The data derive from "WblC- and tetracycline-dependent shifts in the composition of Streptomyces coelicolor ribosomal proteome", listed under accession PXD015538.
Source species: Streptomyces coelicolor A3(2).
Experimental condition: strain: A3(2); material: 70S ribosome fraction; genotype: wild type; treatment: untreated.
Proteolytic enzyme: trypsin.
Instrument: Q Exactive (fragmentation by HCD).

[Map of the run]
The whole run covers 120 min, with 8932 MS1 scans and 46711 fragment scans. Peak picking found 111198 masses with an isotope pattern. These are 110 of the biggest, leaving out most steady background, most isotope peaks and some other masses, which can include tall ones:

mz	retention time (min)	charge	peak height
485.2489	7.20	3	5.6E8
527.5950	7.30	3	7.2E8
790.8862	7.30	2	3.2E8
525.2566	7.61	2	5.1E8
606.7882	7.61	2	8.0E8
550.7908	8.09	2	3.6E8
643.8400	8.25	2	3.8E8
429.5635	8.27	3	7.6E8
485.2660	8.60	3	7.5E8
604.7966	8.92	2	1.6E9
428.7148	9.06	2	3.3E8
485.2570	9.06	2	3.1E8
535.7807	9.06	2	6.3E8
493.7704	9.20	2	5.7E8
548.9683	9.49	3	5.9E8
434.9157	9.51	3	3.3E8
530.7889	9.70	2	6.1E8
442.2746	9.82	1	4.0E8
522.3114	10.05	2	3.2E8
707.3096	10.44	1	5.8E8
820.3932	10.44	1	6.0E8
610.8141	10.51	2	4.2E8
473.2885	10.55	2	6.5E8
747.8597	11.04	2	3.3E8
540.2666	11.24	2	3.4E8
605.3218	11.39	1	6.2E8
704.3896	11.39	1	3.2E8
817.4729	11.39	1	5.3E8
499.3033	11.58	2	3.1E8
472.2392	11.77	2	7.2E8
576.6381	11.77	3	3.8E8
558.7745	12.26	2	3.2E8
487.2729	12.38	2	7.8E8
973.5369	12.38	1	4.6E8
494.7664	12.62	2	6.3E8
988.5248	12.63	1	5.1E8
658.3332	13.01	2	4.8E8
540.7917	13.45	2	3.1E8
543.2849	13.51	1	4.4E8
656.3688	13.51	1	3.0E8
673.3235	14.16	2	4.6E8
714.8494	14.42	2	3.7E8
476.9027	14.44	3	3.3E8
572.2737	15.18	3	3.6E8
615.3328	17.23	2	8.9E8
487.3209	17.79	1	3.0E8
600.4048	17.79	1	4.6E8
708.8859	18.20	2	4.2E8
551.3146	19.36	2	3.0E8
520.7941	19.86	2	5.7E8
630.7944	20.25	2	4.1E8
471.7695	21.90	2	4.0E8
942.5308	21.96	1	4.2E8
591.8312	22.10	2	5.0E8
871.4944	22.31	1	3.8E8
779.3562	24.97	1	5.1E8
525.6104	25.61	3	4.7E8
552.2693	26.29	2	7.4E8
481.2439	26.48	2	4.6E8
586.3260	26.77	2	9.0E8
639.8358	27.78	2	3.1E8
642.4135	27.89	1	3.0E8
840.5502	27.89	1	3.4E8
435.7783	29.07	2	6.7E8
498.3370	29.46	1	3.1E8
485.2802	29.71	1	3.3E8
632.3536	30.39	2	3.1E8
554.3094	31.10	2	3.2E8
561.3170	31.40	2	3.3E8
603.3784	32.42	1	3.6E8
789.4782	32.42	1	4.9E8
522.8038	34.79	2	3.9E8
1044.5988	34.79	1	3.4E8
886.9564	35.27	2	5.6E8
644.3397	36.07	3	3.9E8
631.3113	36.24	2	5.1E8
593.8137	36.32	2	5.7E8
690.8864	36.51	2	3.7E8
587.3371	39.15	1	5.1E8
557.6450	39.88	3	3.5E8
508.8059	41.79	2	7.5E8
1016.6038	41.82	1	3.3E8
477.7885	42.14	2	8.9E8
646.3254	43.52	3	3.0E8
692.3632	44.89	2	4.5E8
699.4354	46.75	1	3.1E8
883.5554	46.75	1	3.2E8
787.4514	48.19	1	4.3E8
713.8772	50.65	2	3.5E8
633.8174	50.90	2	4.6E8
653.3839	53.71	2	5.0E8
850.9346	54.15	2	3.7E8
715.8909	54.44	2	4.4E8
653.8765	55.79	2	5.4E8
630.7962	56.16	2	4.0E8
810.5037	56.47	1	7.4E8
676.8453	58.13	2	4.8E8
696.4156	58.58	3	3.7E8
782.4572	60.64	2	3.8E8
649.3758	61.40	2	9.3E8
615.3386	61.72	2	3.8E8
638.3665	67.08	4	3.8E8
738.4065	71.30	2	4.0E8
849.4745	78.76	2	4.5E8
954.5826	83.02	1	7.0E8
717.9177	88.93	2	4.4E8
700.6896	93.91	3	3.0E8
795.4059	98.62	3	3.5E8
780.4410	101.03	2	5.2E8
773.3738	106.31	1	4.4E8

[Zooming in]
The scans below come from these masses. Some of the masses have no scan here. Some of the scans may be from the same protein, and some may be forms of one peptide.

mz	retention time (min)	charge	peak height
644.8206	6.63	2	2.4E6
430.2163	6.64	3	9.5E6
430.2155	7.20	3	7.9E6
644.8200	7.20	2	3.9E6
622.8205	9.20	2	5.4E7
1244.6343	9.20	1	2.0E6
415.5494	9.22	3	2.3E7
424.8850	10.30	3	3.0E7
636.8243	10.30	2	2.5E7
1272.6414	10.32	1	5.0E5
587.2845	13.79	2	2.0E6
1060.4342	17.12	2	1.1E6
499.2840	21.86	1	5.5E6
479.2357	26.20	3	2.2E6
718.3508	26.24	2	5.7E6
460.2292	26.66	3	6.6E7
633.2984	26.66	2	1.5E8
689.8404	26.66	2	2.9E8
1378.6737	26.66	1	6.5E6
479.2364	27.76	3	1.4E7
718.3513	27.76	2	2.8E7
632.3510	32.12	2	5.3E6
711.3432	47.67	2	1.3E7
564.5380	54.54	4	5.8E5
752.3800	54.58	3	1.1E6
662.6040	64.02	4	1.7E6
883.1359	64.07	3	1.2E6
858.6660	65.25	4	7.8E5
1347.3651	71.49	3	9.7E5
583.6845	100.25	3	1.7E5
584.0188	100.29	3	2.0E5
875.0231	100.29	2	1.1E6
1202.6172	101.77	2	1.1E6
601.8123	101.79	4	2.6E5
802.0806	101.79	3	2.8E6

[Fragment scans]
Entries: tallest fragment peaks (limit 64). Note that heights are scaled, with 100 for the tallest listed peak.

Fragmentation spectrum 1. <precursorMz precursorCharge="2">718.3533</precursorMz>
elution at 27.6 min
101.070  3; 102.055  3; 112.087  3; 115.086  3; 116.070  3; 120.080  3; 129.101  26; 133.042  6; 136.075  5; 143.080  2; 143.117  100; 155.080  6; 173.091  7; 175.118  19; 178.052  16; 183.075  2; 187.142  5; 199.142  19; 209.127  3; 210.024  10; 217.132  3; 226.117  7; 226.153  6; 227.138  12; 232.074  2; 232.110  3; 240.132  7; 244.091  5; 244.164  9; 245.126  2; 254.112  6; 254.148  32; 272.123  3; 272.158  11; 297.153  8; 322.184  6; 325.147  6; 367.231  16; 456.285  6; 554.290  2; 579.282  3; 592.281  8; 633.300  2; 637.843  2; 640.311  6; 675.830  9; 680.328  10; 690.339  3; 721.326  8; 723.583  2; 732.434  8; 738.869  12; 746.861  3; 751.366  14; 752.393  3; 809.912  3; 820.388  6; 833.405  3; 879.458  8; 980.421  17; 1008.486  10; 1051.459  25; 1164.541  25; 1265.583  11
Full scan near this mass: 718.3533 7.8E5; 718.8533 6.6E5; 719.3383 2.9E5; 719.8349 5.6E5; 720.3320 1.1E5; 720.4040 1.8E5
Assignments: 143.117 a1 | 254.148 b2-H2O | 1164.541 y9 | 1051.459 y8 | 175.118 y1 | 980.421 y7 | 367.231 b3-H2O | 1265.583 y10 | 272.158 b2 | 244.164 a2 | 721.326 y5 | 592.281 y4 | 456.285 b4 | 820.388 y6 | 133.042 imm(C(cam)) | 112.087 imm(R-NH3) | 102.055 imm(E) | 232.074 internal AC[Carbamidomethyl] | 633.300 y10++
Peptide: [Carbamidomethyl]-ITLAC[Carbamidomethyl]VEC[Carbamidomethyl]KER (good, 85%)
From: Large ribosomal subunit protein bL33B (rpmG2, P66233)

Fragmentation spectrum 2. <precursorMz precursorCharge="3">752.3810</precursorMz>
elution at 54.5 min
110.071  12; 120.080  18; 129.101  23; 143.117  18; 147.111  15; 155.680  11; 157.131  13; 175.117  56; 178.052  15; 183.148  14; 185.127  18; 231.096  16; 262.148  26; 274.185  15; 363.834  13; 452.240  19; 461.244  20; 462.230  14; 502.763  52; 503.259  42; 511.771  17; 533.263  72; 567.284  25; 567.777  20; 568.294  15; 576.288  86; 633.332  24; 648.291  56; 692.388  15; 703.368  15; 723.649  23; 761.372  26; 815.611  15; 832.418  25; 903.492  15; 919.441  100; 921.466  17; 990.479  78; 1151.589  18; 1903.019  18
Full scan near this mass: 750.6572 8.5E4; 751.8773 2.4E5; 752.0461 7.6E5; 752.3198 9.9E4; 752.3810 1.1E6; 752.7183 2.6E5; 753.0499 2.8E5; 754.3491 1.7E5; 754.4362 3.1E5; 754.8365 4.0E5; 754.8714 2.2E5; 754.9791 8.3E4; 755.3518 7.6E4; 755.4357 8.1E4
Assignments: 919.441 y9 | 576.288 b11++ | 990.479 y10 | 533.263 y5 | 175.117 y1 | 648.291 y6 | 502.763 b10-H2O++ | 503.259 b10-NH3++ | 761.372 y7 | 262.148 y2 | 832.418 y8 | 567.284 b11-H2O++ | 461.244 b9++ | 567.777 b11-NH3++ | 452.240 b9-H2O++ | 185.127 b2 | 511.771 b10++ | 231.096 internal TE | 692.388 b6 | 462.230 y4 | 157.131 a2 | 110.071 imm(H)
Peptide: IAVRHDGTATEIASAIDAAESR isolated at M+1 (firm, 99%)
From: Transport protein (SCO3024, Q9KZM0)

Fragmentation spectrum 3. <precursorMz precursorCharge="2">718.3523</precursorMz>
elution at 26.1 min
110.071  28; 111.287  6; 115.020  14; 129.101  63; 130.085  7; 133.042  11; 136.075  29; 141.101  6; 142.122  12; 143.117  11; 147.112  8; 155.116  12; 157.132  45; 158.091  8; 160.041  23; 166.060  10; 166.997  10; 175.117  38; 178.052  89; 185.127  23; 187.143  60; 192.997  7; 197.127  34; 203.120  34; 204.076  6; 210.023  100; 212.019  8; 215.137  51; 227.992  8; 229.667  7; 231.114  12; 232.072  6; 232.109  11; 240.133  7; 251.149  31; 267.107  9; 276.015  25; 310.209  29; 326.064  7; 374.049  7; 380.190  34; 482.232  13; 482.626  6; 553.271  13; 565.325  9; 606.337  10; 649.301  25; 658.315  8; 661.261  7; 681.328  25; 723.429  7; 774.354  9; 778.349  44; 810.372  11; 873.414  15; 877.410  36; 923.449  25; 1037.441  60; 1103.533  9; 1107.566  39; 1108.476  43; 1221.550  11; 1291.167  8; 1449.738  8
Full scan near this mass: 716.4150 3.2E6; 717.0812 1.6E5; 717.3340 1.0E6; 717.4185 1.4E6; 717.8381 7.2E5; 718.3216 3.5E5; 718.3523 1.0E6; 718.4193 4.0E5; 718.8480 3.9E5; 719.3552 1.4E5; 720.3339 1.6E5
Assignments: 1037.441 y7 | 187.143 a2 | 215.137 b2 | 778.349 y5 | 1108.476 y8 | 175.117 y1 | 877.410 y6 | 197.127 b2-H2O | 310.209 b3-H2O | 649.301 y4 | 133.042 imm(C(cam)) | 1221.550 y9 | 158.091 y1-NH3
Peptide: ITLAC[Carbamidomethyl]VEC[Carbamidomethyl]K[Carbamidomethyl]ER (tentative, 60%) / ITLAC[Carbamidomethyl]VEC[Carbamidomethyl]KE[Carbamidomethyl]R (speculative, 15%)
Localization is not certain.
From: Large ribosomal subunit protein bL33B (rpmG2, P66233), if the peptide is right

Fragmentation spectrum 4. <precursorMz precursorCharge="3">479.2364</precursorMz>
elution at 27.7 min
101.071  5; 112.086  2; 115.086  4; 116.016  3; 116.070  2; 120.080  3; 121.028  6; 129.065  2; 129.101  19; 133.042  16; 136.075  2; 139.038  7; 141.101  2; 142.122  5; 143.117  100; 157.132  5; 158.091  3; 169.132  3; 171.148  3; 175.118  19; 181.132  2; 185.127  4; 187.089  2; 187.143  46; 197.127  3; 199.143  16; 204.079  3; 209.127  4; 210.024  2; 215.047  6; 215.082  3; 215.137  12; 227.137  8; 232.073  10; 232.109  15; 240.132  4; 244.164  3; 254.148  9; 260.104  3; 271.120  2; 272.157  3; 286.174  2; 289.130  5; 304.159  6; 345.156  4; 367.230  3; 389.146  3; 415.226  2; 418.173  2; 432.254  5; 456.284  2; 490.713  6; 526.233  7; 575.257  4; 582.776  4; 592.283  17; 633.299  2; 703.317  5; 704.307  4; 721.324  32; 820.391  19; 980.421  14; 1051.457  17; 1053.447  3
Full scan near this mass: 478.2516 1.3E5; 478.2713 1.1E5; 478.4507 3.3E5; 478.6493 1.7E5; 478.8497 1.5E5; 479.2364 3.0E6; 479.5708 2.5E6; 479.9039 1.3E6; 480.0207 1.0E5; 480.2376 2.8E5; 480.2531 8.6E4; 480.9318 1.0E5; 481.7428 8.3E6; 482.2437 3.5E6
Same neutral mass as scan 1, in a different charge state and at about the same time. Shared peaks include that scan's b2, y1, y4, y5, y6, y7, y8 and y10++.
Assignments: 143.117 a1 | 187.143 internal TL-CO | 721.324 y5 | 175.118 y1 | 820.391 y6 | 1051.457 y8 | 592.283 y4 | 133.042 imm(C(cam)) | 232.109 internal C[Carbamidomethyl]V-CO | 980.421 y7 | 215.137 internal TL | 232.073 internal AC[Carbamidomethyl] | 254.148 b2-H2O | 526.233 y8++ | 490.713 y7++ | 304.159 y2 | 157.132 internal LA-CO | 432.254 y3 | 703.317 y5-H2O | 289.130 internal C[Carbamidomethyl]K | 345.156 internal LAC[Carbamidomethyl] | 185.127 internal LA | 575.257 y4-NH3 | 582.776 y9++ | 197.127 internal TL-H2O | 244.164 a2 | 260.104 internal C[Carbamidomethyl]V | 367.230 b3-H2O | 272.157 b2 | 389.146 internal C[Carbamidomethyl]VE | 204.079 internal AC[Carbamidomethyl]-CO | 158.091 y1-NH3 | 633.299 y10++ | 286.174 internal TLA | 112.086 imm(R-NH3) | 415.226 y3-NH3 | 418.173 internal EC[Carbamidomethyl]K
Peptide: [Carbamidomethyl]-ITLAC[Carbamidomethyl]VEC[Carbamidomethyl]KER (good, 90%)
From: Large ribosomal subunit protein bL33B (rpmG2, P66233)

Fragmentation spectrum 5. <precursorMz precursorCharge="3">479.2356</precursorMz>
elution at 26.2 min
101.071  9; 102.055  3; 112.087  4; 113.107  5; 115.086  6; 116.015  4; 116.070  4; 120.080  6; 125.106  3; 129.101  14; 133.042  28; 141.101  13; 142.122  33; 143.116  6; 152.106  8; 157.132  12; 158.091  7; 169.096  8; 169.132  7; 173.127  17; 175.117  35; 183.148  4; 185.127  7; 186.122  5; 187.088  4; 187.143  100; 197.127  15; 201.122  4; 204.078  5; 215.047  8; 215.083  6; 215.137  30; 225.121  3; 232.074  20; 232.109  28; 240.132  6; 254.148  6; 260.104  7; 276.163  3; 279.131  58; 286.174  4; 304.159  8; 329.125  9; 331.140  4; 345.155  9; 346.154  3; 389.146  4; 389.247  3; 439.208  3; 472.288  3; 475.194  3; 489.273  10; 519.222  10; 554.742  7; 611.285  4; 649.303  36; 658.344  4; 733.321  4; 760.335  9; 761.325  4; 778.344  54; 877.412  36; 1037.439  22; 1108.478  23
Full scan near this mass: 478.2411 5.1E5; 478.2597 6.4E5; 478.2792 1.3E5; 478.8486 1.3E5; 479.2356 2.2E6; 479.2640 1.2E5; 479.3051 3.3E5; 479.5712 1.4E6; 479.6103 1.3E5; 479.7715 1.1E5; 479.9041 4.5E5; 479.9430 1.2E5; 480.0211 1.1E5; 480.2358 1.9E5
Assignments: 187.143 a2 | 778.344 y5 | 877.412 y6 | 649.303 y4 | 175.117 y1 | 215.137 b2 | 133.042 imm(C(cam)) | 232.109 internal C[Carbamidomethyl]V-CO | 1108.478 y8 | 1037.439 y7 | 232.074 internal AC[Carbamidomethyl] | 197.127 b2-H2O | 157.132 internal LA-CO | 489.273 y3 | 519.222 y7++ | 760.335 y5-H2O | 345.155 internal LAC[Carbamidomethyl] | 304.159 y2 | 554.742 y8++ | 158.091 y1-NH3 | 260.104 internal C[Carbamidomethyl]V | 185.127 internal LA | 204.078 internal AC[Carbamidomethyl]-CO | 112.087 imm(R-NH3) | 331.140 internal AC[Carbamidomethyl]V | 286.174 internal TLA | 389.146 internal C[Carbamidomethyl]VE | 611.285 y9++ | 761.325 y5-NH3 | 346.154 internal C[Carbamidomethyl]K[Carbamidomethyl] | 475.194 internal EC[Carbamidomethyl]K[Carbamidomethyl] | 439.208 y6++ | 102.055 imm(E)
Peptide: ITLAC[Carbamidomethyl]VEC[Carbamidomethyl]K[Carbamidomethyl]ER (good, 90%)
From: Large ribosomal subunit protein bL33B (rpmG2, P66233)

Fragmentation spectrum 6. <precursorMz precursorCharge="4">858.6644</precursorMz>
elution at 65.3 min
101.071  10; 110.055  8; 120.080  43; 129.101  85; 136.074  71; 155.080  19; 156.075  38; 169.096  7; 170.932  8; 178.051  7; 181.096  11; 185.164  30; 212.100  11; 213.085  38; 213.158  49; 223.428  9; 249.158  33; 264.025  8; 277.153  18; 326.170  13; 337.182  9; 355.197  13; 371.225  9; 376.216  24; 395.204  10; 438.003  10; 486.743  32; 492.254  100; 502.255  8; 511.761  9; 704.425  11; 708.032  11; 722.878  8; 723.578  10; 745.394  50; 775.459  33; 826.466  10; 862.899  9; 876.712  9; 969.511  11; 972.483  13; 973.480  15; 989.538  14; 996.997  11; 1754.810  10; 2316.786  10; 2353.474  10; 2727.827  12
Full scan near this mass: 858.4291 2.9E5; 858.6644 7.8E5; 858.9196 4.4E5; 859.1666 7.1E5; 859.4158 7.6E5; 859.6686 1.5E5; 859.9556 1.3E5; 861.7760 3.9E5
Assignments: 492.254 y5 | 136.074 imm(Y) | 213.158 b2 | 156.075 y1 | 486.743 y11++ | 185.164 a2 | 376.216 b3 | 973.480 y11 M+1 | 972.483 y11 | 326.170 internal PDI | 212.100 internal PGG | 395.204 y4 | 337.182 internal APPA
Peptide: VIYLEPDIYSEAEAAKGPDPEATPGGPTAPPAAH (tentative, 60%)
From: Transport protein (SCO3024, Q9KZM0), if the peptide is right

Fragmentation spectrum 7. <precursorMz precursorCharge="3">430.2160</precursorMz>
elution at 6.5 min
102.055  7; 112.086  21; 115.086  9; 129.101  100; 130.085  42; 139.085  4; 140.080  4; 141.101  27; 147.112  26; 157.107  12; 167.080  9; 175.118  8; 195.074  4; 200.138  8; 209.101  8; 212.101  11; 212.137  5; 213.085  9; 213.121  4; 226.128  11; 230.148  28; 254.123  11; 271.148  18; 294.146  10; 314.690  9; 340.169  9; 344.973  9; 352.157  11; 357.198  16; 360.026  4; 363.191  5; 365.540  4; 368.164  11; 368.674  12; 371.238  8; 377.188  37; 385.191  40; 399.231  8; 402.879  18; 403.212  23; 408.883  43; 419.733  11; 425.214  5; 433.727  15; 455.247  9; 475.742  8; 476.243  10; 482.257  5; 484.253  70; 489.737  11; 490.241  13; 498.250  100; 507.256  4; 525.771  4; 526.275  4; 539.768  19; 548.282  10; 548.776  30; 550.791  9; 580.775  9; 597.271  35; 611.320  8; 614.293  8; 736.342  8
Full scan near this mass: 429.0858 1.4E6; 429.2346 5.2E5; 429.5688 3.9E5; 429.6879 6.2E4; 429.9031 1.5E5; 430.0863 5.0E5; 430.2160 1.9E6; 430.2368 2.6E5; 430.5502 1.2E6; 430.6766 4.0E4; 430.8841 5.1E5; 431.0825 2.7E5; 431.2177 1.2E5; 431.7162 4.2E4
Assignments: 498.250 b8++ | 129.101 y1-H2O | 408.883 prec-CH4SO+++ | 130.085 y1-NH3 | 385.191 b3 | 377.188 b6++ | 597.271 b5 | 230.148 y2-CH4SO | 147.112 y1 | 112.086 imm(R-NH3) | 271.148 b2 | 357.198 a3 | 433.727 b7++ | 490.241 b8-NH3++ M+1 | 368.674 b6-NH3++ | 254.123 b2-NH3 | 489.737 b8-NH3++ | 368.164 b3-NH3 | 294.146 y2 | 340.169 y8+++ | 736.342 b6-NH3 | 399.231 internal RLE | 102.055 imm(E) | 425.214 b7-NH3++
Peptide: RNNPDRLEM[Oxidation]K (firm, 99%)
From: Large ribosomal subunit protein bL33B (rpmG2, P66233)

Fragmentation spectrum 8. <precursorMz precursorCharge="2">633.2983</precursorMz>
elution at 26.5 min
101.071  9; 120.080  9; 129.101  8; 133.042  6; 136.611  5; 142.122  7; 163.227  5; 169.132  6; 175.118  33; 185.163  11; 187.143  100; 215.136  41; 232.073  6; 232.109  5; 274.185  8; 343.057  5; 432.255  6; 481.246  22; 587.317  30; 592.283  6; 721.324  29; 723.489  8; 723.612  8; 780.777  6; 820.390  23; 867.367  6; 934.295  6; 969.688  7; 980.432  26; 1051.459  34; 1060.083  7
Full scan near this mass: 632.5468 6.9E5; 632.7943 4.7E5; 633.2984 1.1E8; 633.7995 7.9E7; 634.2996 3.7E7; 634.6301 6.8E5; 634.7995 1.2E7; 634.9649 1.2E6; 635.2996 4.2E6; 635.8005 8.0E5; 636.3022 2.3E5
Relative to scan 4, this peptide measures about 170.11 Da lighter. Recurring here: scan 4's y1, y3, y4, y5, y6, y7 and y8.
Assignments: 187.143 a2 | 215.136 b2 | 1051.459 y8 | 175.118 y1 | 721.324 y5 | 980.432 y7 | 820.390 y6 | 592.283 y4 | 133.042 imm(C(cam)) | 232.073 internal AC[Carbamidomethyl] | 432.255 y3
Peptide: TLAC[Carbamidomethyl]VEC[Carbamidomethyl]KER (firm, 99%)
From: Large ribosomal subunit protein bL33B (rpmG2, P66233)

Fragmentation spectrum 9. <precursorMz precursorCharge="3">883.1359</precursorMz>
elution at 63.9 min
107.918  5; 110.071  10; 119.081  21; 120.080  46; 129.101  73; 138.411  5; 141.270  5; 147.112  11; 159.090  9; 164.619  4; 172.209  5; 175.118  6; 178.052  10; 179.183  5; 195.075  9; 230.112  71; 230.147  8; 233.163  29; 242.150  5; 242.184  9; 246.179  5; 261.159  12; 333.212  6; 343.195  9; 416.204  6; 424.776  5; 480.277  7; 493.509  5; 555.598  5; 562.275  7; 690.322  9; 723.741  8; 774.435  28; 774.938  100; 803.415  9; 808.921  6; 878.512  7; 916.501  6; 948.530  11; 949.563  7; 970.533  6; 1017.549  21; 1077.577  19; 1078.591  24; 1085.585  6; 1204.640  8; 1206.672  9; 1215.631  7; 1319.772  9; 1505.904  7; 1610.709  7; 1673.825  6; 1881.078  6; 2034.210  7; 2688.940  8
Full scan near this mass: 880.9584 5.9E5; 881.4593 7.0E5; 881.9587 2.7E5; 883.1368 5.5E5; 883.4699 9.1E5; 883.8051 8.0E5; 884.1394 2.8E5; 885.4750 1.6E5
Assignments: 129.101 y1-H2O | 120.080 imm(F) | 233.163 a2 | 1017.549 y9 | 261.159 b2 | 147.112 y1 | 803.415 y7 | 159.090 imm(W) | 230.147 y2-H2O | 562.275 y5 | 1215.631 b10 | 916.501 y8 | 970.533 b16-H2O++ | 416.204 y4-NH3
Peptide: FLEQQNKVLDTKWTLLQEQGTK (good, 90%)
From: Keratin, type II cytoskeletal 5 (KRT5, P13647, Homo sapiens) (or a close relative), a common contaminant

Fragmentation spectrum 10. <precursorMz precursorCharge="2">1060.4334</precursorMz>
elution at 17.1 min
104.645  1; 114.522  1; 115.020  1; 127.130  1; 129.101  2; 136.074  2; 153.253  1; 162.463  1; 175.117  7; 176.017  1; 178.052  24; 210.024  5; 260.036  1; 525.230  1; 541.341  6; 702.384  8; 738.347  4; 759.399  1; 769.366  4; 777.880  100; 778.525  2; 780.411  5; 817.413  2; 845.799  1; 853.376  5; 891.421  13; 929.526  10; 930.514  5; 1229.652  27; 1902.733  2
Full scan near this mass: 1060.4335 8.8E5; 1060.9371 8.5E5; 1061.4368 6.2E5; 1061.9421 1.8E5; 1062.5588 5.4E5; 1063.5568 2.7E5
Assignments: nothing assigned
Peptide: unknown

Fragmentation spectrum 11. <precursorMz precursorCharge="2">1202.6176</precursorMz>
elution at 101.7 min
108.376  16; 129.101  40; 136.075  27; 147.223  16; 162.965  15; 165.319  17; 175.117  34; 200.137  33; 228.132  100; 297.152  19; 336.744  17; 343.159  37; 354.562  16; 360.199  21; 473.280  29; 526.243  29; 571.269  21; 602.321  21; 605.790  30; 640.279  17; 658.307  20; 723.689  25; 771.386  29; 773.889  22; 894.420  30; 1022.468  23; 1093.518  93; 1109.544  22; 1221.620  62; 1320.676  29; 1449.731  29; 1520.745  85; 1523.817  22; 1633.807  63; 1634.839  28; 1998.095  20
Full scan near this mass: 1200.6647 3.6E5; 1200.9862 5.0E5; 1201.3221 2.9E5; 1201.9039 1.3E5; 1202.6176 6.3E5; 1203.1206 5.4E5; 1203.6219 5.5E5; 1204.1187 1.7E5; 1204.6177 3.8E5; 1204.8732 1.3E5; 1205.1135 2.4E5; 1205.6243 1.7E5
Assignments: 228.132 b2 | 1093.518 y9 | 1520.745 y13 | 1221.620 y10 | 343.159 b3 | 175.117 y1 | 200.137 a2 | 894.420 y7 | 473.280 y4 | 1320.676 y11 | 771.386 b7 | 1449.731 y12 | 136.075 imm(Y) | 1022.468 y8 | 360.199 y3 | 571.269 b5 | 602.321 y5 | 658.307 b6 | 640.279 b6-H2O
Peptide: NLDLDSIIAEVKAQYEEIANR (firm, 99%)
From: Keratin, type II cytoskeletal 5 (KRT5, P13647, Homo sapiens) (or a close relative), a common contaminant

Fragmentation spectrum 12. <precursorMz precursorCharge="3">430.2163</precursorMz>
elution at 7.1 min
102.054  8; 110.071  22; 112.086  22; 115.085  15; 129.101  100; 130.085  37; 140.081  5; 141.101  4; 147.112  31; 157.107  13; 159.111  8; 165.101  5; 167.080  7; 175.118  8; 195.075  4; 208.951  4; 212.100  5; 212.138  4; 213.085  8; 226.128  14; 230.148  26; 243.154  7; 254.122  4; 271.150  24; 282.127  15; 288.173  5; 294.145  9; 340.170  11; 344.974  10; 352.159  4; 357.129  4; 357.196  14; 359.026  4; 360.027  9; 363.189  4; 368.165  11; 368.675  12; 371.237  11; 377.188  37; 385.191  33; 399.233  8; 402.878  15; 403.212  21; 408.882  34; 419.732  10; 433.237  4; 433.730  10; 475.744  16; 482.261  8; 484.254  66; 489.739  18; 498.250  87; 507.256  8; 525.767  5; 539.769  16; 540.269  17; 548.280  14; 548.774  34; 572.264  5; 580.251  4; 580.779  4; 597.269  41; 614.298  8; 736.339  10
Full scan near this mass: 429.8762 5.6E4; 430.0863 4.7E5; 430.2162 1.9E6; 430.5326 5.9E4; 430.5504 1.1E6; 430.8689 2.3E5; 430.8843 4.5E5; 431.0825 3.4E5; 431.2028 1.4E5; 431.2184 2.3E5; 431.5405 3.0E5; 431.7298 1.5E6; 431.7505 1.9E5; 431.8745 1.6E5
The same precursor as scan 7. Recurring here: that scan's b3, b5, b6++, b7++, b8++, y1, y2 and y8+++.
Assignments: 129.101 y1-H2O | 498.250 b8++ | 597.269 b5 | 130.085 y1-NH3 | 377.188 b6++ | 408.882 prec-CH4SO+++ | 385.191 b3 | 147.112 y1 | 230.148 y2-CH4SO | 271.150 b2 | 112.086 imm(R-NH3) | 489.739 b8-NH3++ | 357.196 a3 | 368.675 b6-NH3++ | 368.165 b3-NH3 | 340.170 y8+++ | 736.339 b6-NH3 | 433.730 b7++ | 294.145 y2 | 399.233 internal RLE | 102.054 imm(E) | 243.154 a2 | 212.100 y3++ | 254.122 b2-NH3
Peptide: RNNPDRLEM[Oxidation]K (firm, 99%)
From: Large ribosomal subunit protein bL33B (rpmG2, P66233)

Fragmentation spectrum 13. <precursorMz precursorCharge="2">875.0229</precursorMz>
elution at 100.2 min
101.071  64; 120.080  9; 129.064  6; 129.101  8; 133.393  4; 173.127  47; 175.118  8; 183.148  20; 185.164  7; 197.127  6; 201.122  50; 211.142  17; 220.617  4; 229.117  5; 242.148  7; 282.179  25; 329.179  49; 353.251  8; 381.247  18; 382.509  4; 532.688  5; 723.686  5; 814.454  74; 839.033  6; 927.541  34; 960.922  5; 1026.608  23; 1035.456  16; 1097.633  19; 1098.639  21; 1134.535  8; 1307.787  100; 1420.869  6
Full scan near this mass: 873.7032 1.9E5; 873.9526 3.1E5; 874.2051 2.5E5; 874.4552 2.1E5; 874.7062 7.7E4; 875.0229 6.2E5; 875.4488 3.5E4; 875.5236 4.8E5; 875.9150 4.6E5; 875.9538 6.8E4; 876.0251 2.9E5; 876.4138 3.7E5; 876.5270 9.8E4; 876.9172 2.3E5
Assignments: 1307.787 y13 | 814.454 y8 | 101.071 imm(Q) | 201.122 b2 | 329.179 b3 | 173.127 a2 | 927.541 y9 | 282.179 internal PIA | 1026.608 y10 | 1098.639 y11 M+1 | 183.148 internal LP-CO | 1097.633 y11 | 381.247 internal PIAV | 211.142 internal LP | 175.118 y1 | 242.148 internal LQ | 1420.869 y14 | 129.064 internal AG
Peptide: SLQLPIAVLPAAGIMVR (firm, 99%)
From: PTS system N-acetylglucosamine-specific EIIC component (nagE2, Q9S2H4)

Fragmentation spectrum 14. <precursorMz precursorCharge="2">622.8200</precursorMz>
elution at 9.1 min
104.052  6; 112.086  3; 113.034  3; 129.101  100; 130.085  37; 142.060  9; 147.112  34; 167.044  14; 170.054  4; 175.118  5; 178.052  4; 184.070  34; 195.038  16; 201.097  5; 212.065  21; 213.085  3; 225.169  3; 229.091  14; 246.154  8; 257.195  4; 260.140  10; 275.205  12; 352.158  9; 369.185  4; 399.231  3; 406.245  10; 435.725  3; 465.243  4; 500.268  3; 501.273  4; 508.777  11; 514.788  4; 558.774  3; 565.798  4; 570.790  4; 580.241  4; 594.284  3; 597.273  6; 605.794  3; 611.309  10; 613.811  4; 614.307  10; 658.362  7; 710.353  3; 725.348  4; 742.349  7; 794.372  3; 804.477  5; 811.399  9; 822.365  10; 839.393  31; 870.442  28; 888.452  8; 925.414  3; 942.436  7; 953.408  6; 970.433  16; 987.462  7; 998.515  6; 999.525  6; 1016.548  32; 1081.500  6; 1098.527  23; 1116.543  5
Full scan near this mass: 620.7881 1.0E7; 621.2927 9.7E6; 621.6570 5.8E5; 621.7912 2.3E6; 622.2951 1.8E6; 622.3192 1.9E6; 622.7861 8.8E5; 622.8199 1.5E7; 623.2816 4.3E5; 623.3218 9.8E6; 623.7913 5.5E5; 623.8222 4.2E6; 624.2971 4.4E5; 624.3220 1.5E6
Assignments: 129.101 y1-H2O | 130.085 y1-NH3 | 147.112 y1 | 1016.548 y8 | 839.393 b7 | 1098.527 b9 | 212.065 b2-NH3 | 970.433 b8 | 229.091 b2 | 275.205 y2 | 508.777 y8++ | 822.365 b7-NH3 | 260.140 internal MK | 614.307 prec-NH3++ | 406.245 y3 | 611.309 internal PDRLE | 811.399 a7 | 942.436 a8 | 742.349 internal PDRLEM | 999.525 y8-NH3 | 597.273 b5 | 953.408 b8-NH3 | 104.052 imm(M) | 1081.500 b9-NH3 | 201.097 a2 | 804.477 y6 | 613.811 prec-H2O++ | 369.185 internal PDR | 565.798 y9++ | 257.195 y2-H2O | 580.241 b5-NH3 | 399.231 internal RLE | 213.085 internal PD | 500.268 y8-NH3++ | 112.086 imm(R-NH3) | 710.353 b6
Peptide: NNPDRLEMKK (firm, 99%)
From: Large ribosomal subunit protein bL33B (rpmG2, P66233)

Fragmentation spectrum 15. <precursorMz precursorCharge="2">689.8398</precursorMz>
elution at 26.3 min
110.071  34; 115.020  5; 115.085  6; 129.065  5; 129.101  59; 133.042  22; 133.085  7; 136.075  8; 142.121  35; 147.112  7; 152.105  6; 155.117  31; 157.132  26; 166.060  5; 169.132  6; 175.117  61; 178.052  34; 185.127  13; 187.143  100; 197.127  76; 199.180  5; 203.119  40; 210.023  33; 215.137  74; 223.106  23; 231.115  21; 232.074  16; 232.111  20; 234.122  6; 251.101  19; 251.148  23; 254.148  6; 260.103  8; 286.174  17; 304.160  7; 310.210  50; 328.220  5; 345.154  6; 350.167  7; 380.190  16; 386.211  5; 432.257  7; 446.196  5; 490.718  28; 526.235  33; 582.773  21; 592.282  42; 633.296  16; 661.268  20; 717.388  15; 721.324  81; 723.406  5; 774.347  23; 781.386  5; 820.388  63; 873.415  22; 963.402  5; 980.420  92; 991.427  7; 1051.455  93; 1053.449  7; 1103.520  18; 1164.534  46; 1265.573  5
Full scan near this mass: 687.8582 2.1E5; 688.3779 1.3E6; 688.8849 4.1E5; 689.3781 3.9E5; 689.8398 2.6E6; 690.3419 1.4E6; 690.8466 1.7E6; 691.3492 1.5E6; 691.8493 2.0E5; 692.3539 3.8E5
Compared with scan 5, this peptide measures about 57.02 Da lighter. Shared peaks include scan 5's b2, y1 and y2. Moved by the same mass: that scan's y3 to 432.257, y4 to 592.282, y5 to 721.324, y6 to 820.388, y7 to 980.420.
Assignments: 187.143 a2 | 1051.455 y8 | 980.420 y7 | 721.324 y5 | 197.127 b2-H2O | 215.137 b2 | 820.388 y6 | 175.117 y1 | 310.210 b3-H2O | 1164.534 y9 | 592.282 y4 | 526.235 y8++ | 490.718 y7++ | 157.132 internal LA-CO | 133.042 imm(C(cam)) | 582.773 y9++ | 232.111 internal C[Carbamidomethyl]V-CO | 286.174 internal TLA | 633.296 y10++ | 232.074 internal AC[Carbamidomethyl] | 185.127 internal LA | 260.103 internal C[Carbamidomethyl]V | 432.257 y3 | 304.160 y2 | 345.154 internal LAC[Carbamidomethyl] | 963.402 y7-NH3 | 328.220 b3
Peptide: ITLAC[Carbamidomethyl]VEC[Carbamidomethyl]KER (firm, 99%)
From: Large ribosomal subunit protein bL33B (rpmG2, P66233)

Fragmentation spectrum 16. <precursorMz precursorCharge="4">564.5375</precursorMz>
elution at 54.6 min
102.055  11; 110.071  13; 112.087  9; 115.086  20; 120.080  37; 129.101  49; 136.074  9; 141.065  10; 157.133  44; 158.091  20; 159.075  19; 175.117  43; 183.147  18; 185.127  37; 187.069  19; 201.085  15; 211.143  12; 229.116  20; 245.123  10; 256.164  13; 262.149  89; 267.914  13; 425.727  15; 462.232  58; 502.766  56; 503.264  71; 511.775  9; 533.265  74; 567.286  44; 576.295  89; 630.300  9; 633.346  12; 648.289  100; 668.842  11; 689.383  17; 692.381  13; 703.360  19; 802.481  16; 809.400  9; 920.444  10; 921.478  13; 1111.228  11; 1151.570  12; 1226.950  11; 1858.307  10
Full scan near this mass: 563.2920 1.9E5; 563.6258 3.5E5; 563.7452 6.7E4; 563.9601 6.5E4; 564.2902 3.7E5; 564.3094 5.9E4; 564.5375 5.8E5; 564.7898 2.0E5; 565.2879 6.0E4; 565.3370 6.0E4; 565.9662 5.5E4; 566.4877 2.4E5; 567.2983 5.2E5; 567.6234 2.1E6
Assignments: 648.289 y6 | 262.149 y2 | 576.295 b11++ | 533.265 y5 | 503.264 b10-H2O++ M+1 | 462.232 y4 | 502.766 b10-H2O++ | 567.286 b11-H2O++ | 157.133 a2 | 175.117 y1 | 185.127 b2 | 229.116 internal ID | 158.091 y1-NH3 | 159.075 internal GT | 703.360 b14-NH3++ | 187.069 internal DA | 201.085 internal AE | 425.727 b8++ | 692.381 b6 | 921.478 b9 | 110.071 imm(H) | 1151.570 b11 | 102.055 imm(E) | 245.123 y2-NH3 | 141.065 internal GT-H2O | 511.775 b10++ | 112.087 imm(R-NH3)
Peptide: IAVRHDGTATEIASAIDAAESR isolated at M+1 (firm, 99%)
From: Transport protein (SCO3024, Q9KZM0)

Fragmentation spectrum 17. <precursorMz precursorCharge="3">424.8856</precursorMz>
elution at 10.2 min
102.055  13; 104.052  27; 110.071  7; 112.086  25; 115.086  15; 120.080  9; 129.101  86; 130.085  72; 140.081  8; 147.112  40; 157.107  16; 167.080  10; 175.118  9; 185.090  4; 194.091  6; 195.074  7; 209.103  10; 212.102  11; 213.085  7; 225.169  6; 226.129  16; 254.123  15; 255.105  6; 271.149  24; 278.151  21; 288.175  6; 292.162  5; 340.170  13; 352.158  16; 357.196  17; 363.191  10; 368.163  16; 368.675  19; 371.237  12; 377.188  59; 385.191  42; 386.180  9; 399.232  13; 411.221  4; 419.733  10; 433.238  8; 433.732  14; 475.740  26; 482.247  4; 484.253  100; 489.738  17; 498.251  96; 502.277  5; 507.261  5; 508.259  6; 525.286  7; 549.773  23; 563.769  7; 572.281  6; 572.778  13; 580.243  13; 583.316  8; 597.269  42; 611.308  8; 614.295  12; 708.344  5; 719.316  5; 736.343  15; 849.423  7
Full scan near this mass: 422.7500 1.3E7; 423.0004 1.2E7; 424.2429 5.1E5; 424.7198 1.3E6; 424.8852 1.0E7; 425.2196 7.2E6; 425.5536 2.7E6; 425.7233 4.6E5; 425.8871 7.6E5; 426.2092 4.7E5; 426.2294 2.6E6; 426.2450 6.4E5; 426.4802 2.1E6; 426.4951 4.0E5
Compared with scan 7, the neutral mass is about 15.99 Da lighter. Recurring here: that scan's b2, b3, b5, b6++, b7++, b8++ and y1. Shifted by that mass: that scan's y2 to 278.151.
Assignments: 498.251 b8++ | 129.101 y1-H2O | 130.085 y1-NH3 | 377.188 b6++ | 385.191 b3 | 597.269 b5 | 147.112 y1 | 104.052 imm(M) | 112.086 imm(R-NH3) | 271.149 b2 | 278.151 y2 | 368.675 b6-NH3++ | 357.196 a3 | 489.738 b8-NH3++ | 368.163 b3-NH3 | 254.123 b2-NH3 | 736.343 b6-NH3 | 433.732 b7++ | 399.232 internal RLE | 102.055 imm(E) | 580.243 b5-NH3 | 212.102 internal NP | 611.308 internal PDRLE | 563.769 b9++ | 213.085 internal PD | 849.423 b7-NH3 | 482.247 b4 | 185.090 internal PD-CO
Peptide: RNNPDRLEMK (firm, 99%)
From: Large ribosomal subunit protein bL33B (rpmG2, P66233)

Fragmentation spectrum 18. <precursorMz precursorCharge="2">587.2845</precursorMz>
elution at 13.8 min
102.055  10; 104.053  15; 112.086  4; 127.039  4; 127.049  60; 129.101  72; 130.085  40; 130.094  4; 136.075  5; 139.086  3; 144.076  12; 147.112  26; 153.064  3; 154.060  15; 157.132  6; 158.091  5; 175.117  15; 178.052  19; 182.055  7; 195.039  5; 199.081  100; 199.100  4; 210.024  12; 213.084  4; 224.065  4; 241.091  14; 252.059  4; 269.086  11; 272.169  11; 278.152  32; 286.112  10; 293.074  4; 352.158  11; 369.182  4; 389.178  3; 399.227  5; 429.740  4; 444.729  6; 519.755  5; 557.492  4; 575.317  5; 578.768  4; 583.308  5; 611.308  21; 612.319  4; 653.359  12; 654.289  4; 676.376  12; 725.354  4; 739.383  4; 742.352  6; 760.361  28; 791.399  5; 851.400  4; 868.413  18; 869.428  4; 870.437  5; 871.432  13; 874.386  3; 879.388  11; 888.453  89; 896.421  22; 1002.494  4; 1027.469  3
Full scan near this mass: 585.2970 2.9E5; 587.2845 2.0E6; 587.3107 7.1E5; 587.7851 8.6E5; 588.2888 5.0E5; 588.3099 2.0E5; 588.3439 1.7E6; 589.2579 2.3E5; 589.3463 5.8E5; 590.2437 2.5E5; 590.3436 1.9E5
Relative to scan 17, this peptide measures about 99.08 Da lighter. Recurring here: scan 17's y1 and y2. Shifted by that mass: that scan's b3 to 286.112 (b2 here).
Assignments: 888.453 y7 | 129.101 y1-H2O | 130.085 y1-NH3 | 278.152 y2 | 147.112 y1 | 896.421 b7 | 611.308 internal PDRLE | 104.053 imm(M) | 871.432 y7-NH3 | 144.076 a1 | 676.376 y5 | 269.086 b2-NH3 | 879.388 b7-NH3 | 102.055 imm(E) | 286.112 b2 | 742.352 internal PDRLEM | 444.729 y7++ | 870.437 y7-H2O | 791.399 y6 | 1002.494 y8 | 369.182 internal PDR | 654.289 b5 | 112.086 imm(R-NH3) | 578.768 prec-NH3++ | 389.178 y3-H2O
Peptide: [Carbamidomethyl]-NNPDRLEMK (good, 85%)
From: Large ribosomal subunit protein bL33B (rpmG2, P66233)

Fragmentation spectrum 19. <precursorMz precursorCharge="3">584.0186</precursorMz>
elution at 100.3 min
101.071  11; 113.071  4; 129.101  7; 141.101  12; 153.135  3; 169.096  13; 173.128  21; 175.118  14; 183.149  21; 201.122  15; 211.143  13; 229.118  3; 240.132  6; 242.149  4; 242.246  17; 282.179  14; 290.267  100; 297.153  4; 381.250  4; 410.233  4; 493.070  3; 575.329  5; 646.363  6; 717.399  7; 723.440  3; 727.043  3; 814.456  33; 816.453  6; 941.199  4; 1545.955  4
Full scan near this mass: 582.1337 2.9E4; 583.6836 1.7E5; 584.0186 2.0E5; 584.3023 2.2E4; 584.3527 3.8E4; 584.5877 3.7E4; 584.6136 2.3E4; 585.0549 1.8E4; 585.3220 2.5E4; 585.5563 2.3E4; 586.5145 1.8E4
Assignments: 814.456 y8 | 173.128 a2 | 201.122 b2 | 175.118 y1 | 282.179 internal PIA | 101.071 imm(Q) | 717.399 y7 | 646.363 y6 | 240.132 internal PAA | 575.329 y5 | 242.149 internal AGI | 297.153 internal PAAG | 723.440 b7
Peptide: SLQLPIAVLPAAGIMVR isolated at M+1 (good, 90%)
From: PTS system N-acetylglucosamine-specific EIIC component (nagE2, Q9S2H4)

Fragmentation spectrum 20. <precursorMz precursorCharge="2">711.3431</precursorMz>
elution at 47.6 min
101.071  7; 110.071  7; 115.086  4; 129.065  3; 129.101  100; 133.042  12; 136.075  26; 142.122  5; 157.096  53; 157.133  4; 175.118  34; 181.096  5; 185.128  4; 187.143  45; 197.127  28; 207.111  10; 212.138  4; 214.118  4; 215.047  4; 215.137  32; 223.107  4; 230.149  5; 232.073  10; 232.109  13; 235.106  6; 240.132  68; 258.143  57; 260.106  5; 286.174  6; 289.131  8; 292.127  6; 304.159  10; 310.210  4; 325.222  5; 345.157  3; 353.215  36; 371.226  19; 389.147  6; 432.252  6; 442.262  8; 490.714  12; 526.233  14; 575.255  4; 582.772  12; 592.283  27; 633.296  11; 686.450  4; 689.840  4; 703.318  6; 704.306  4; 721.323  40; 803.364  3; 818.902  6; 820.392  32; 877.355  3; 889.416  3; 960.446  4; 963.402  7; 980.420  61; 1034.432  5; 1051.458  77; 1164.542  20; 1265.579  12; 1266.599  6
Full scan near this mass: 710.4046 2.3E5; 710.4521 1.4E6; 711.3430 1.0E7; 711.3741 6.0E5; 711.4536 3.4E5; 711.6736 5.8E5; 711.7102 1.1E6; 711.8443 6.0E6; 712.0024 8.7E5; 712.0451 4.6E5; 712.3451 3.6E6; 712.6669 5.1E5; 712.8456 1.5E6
Against scan 4, the neutral mass is about 14.02 Da lighter. Shared peaks include that scan's y5, y6, y7, y7++, y8, y8++, y9++ and y10++. Moved by the same mass: scan 4's b2 to 258.143.
Assignments: 129.101 a1 | 1051.458 y8 | 240.132 b2-H2O | 980.420 y7 | 258.143 b2 | 157.096 b1 | 187.143 internal TL-CO | 721.323 y5 | 353.215 b3-H2O | 175.118 y1 | 215.137 internal TL | 820.392 y6 | 197.127 internal TL-H2O | 592.283 y4 | 1164.542 y9 | 371.226 b3 | 526.233 y8++ | 232.109 internal C[Carbamidomethyl]V-CO | 133.042 imm(C(cam)) | 490.714 y7++ | 1265.579 y10 | 582.772 y9++ | 633.296 y10++ | 232.073 internal AC[Carbamidomethyl] | 304.159 y2 | 442.262 b4 | 289.131 internal C[Carbamidomethyl]K | 963.402 y7-NH3 | 286.174 internal TLA | 703.318 y5-H2O | 432.252 y3 | 389.147 internal C[Carbamidomethyl]VE | 230.149 a2 | 260.106 internal C[Carbamidomethyl]V | 1034.432 y8-NH3 | 575.255 y4-NH3 | 185.128 internal LA | 157.133 internal LA-CO | 345.157 internal LAC[Carbamidomethyl] | 803.364 y6-NH3
Peptide: [Carbamyl]-ITLAC[Carbamidomethyl]VEC[Carbamidomethyl]KER (good, 90%)
From: Large ribosomal subunit protein bL33B (rpmG2, P66233)

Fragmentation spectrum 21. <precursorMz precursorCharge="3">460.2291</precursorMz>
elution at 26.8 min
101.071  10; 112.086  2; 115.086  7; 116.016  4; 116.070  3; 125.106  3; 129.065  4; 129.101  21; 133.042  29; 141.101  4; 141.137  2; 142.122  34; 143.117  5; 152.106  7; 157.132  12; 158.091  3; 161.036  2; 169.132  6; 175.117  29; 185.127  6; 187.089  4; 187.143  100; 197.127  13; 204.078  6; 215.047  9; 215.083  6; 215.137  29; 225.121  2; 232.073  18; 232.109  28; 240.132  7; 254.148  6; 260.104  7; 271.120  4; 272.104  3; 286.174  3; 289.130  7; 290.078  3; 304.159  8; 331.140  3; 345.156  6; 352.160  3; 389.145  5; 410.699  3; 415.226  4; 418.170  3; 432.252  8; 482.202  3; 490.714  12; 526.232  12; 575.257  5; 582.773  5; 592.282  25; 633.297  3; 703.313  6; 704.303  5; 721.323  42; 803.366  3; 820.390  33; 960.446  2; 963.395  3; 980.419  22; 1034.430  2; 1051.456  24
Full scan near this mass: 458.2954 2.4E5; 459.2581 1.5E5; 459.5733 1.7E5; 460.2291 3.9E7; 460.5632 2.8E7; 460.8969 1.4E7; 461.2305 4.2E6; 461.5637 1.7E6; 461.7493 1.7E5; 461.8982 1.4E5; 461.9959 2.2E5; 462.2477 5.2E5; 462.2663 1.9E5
Same neutral mass as scan 15, at another charge. Shared peaks include that scan's y5, y6, y7, y7++, y8, y8++, y9++ and y10++.
Assignments: 187.143 a2 | 721.323 y5 | 820.390 y6 | 215.137 b2 | 133.042 imm(C(cam)) | 175.117 y1 | 232.109 internal C[Carbamidomethyl]V-CO | 592.282 y4 | 1051.456 y8 | 980.419 y7 | 232.073 internal AC[Carbamidomethyl] | 197.127 b2-H2O | 526.232 y8++ | 490.714 y7++ | 157.132 internal LA-CO | 304.159 y2 | 432.252 y3 | 289.130 internal C[Carbamidomethyl]K | 260.104 internal C[Carbamidomethyl]V | 703.313 y5-H2O | 345.156 internal LAC[Carbamidomethyl] | 204.078 internal AC[Carbamidomethyl]-CO | 185.127 internal LA | 704.303 y5-NH3 | 582.773 y9++ | 389.145 internal C[Carbamidomethyl]VE | 575.257 y4-NH3 | 415.226 y3-NH3 | 963.395 y7-NH3 | 286.174 internal TLA | 633.297 y10++ | 331.140 internal AC[Carbamidomethyl]V | 352.160 y5-H2O++ | 158.091 y1-NH3 | 418.170 internal EC[Carbamidomethyl]K | 482.202 y7-NH3++ | 410.699 y6++ | 803.366 y6-NH3 | 290.078 internal EC[Carbamidomethyl] | 112.086 imm(R-NH3) | 1034.430 y8-NH3
Peptide: ITLAC[Carbamidomethyl]VEC[Carbamidomethyl]KER (firm, 99%)
From: Large ribosomal subunit protein bL33B (rpmG2, P66233)

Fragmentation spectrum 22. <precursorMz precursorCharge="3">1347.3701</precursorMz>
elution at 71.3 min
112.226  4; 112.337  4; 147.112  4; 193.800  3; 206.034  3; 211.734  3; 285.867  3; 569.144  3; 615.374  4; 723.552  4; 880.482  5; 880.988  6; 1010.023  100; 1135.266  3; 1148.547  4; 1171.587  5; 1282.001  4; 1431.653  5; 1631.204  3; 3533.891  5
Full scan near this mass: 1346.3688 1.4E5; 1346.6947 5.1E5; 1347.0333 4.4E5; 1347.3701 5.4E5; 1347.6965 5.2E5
Assignments: nothing assigned
Peptide: unidentified

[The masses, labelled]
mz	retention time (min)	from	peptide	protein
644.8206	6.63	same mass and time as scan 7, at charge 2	RNNPDRLEM[Oxidation]K	rpmG2
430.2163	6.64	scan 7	RNNPDRLEM[Oxidation]K	rpmG2
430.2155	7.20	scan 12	RNNPDRLEM[Oxidation]K	rpmG2
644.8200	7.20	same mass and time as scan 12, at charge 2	RNNPDRLEM[Oxidation]K	rpmG2
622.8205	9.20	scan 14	NNPDRLEMKK	rpmG2
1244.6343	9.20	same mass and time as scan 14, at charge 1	NNPDRLEMKK	rpmG2
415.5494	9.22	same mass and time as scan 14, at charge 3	NNPDRLEMKK	rpmG2
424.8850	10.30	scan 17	RNNPDRLEMK	rpmG2
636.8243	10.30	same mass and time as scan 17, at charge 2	RNNPDRLEMK	rpmG2
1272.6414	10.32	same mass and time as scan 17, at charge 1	RNNPDRLEMK	rpmG2
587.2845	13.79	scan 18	[Carbamidomethyl]-NNPDRLEMK	rpmG2
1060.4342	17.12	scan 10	not assigned	-
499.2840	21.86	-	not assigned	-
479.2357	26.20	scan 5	ITLAC[Carbamidomethyl]VEC[Carbamidomethyl]K[Carbamidomethyl]ER	rpmG2
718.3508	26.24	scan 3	ITLAC[Carbamidomethyl]VEC[Carbamidomethyl]K[Carbamidomethyl]ER (uncertain)	rpmG2, if the peptide is right
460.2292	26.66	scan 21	ITLAC[Carbamidomethyl]VEC[Carbamidomethyl]KER	rpmG2
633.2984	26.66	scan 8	TLAC[Carbamidomethyl]VEC[Carbamidomethyl]KER	rpmG2
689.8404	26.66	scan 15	ITLAC[Carbamidomethyl]VEC[Carbamidomethyl]KER	rpmG2
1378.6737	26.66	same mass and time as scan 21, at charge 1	ITLAC[Carbamidomethyl]VEC[Carbamidomethyl]KER	rpmG2
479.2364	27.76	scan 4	[Carbamidomethyl]-ITLAC[Carbamidomethyl]VEC[Carbamidomethyl]KER	rpmG2
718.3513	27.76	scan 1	[Carbamidomethyl]-ITLAC[Carbamidomethyl]VEC[Carbamidomethyl]KER	rpmG2
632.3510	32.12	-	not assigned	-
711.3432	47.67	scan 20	[Carbamyl]-ITLAC[Carbamidomethyl]VEC[Carbamidomethyl]KER	rpmG2
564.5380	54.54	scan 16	IAVRHDGTATEIASAIDAAESR isolated at M+1	Transport protein (Q9KZM0)
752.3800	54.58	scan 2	IAVRHDGTATEIASAIDAAESR isolated at M+1	Transport protein (Q9KZM0)
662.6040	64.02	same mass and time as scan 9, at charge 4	FLEQQNKVLDTKWTLLQEQGTK	KRT5 of Homo sapiens (or a close relative), a contaminant
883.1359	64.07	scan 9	FLEQQNKVLDTKWTLLQEQGTK	KRT5 of Homo sapiens (or a close relative), a contaminant
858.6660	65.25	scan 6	VIYLEPDIYSEAEAAKGPDPEATPGGPTAPPAAH (uncertain)	Transport protein (Q9KZM0), if the peptide is right
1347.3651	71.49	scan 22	not assigned	-
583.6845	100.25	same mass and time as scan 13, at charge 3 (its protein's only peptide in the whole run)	SLQLPIAVLPAAGIMVR	nagE2 (rests on one peptide)
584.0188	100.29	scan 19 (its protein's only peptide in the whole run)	SLQLPIAVLPAAGIMVR isolated at M+1	nagE2 (rests on one peptide)
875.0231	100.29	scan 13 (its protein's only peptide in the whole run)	SLQLPIAVLPAAGIMVR	nagE2 (rests on one peptide)
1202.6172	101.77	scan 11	NLDLDSIIAEVKAQYEEIANR	KRT5 of Homo sapiens (or a close relative), a contaminant
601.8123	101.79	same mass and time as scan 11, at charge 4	NLDLDSIIAEVKAQYEEIANR	KRT5 of Homo sapiens (or a close relative), a contaminant
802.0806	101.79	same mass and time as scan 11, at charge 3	NLDLDSIIAEVKAQYEEIANR	KRT5 of Homo sapiens (or a close relative), a contaminant

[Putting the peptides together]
- Scans 1, 4, 5, 7, 8, 12, 14, 15, 17, 18, 20 and 21: 5 peptides of Large ribosomal subunit protein bL33B (rpmG2, P66233). These scans cover residues 10-20 and 29-39 of its 54 residues. Scan 3 may belong here too.
- Scans 9 and 11: 2 peptides of Keratin, type II cytoskeletal 5 (KRT5, P13647, Homo sapiens), a common contaminant. These scans cover residues 188-209 and 332-352 of its 590 residues.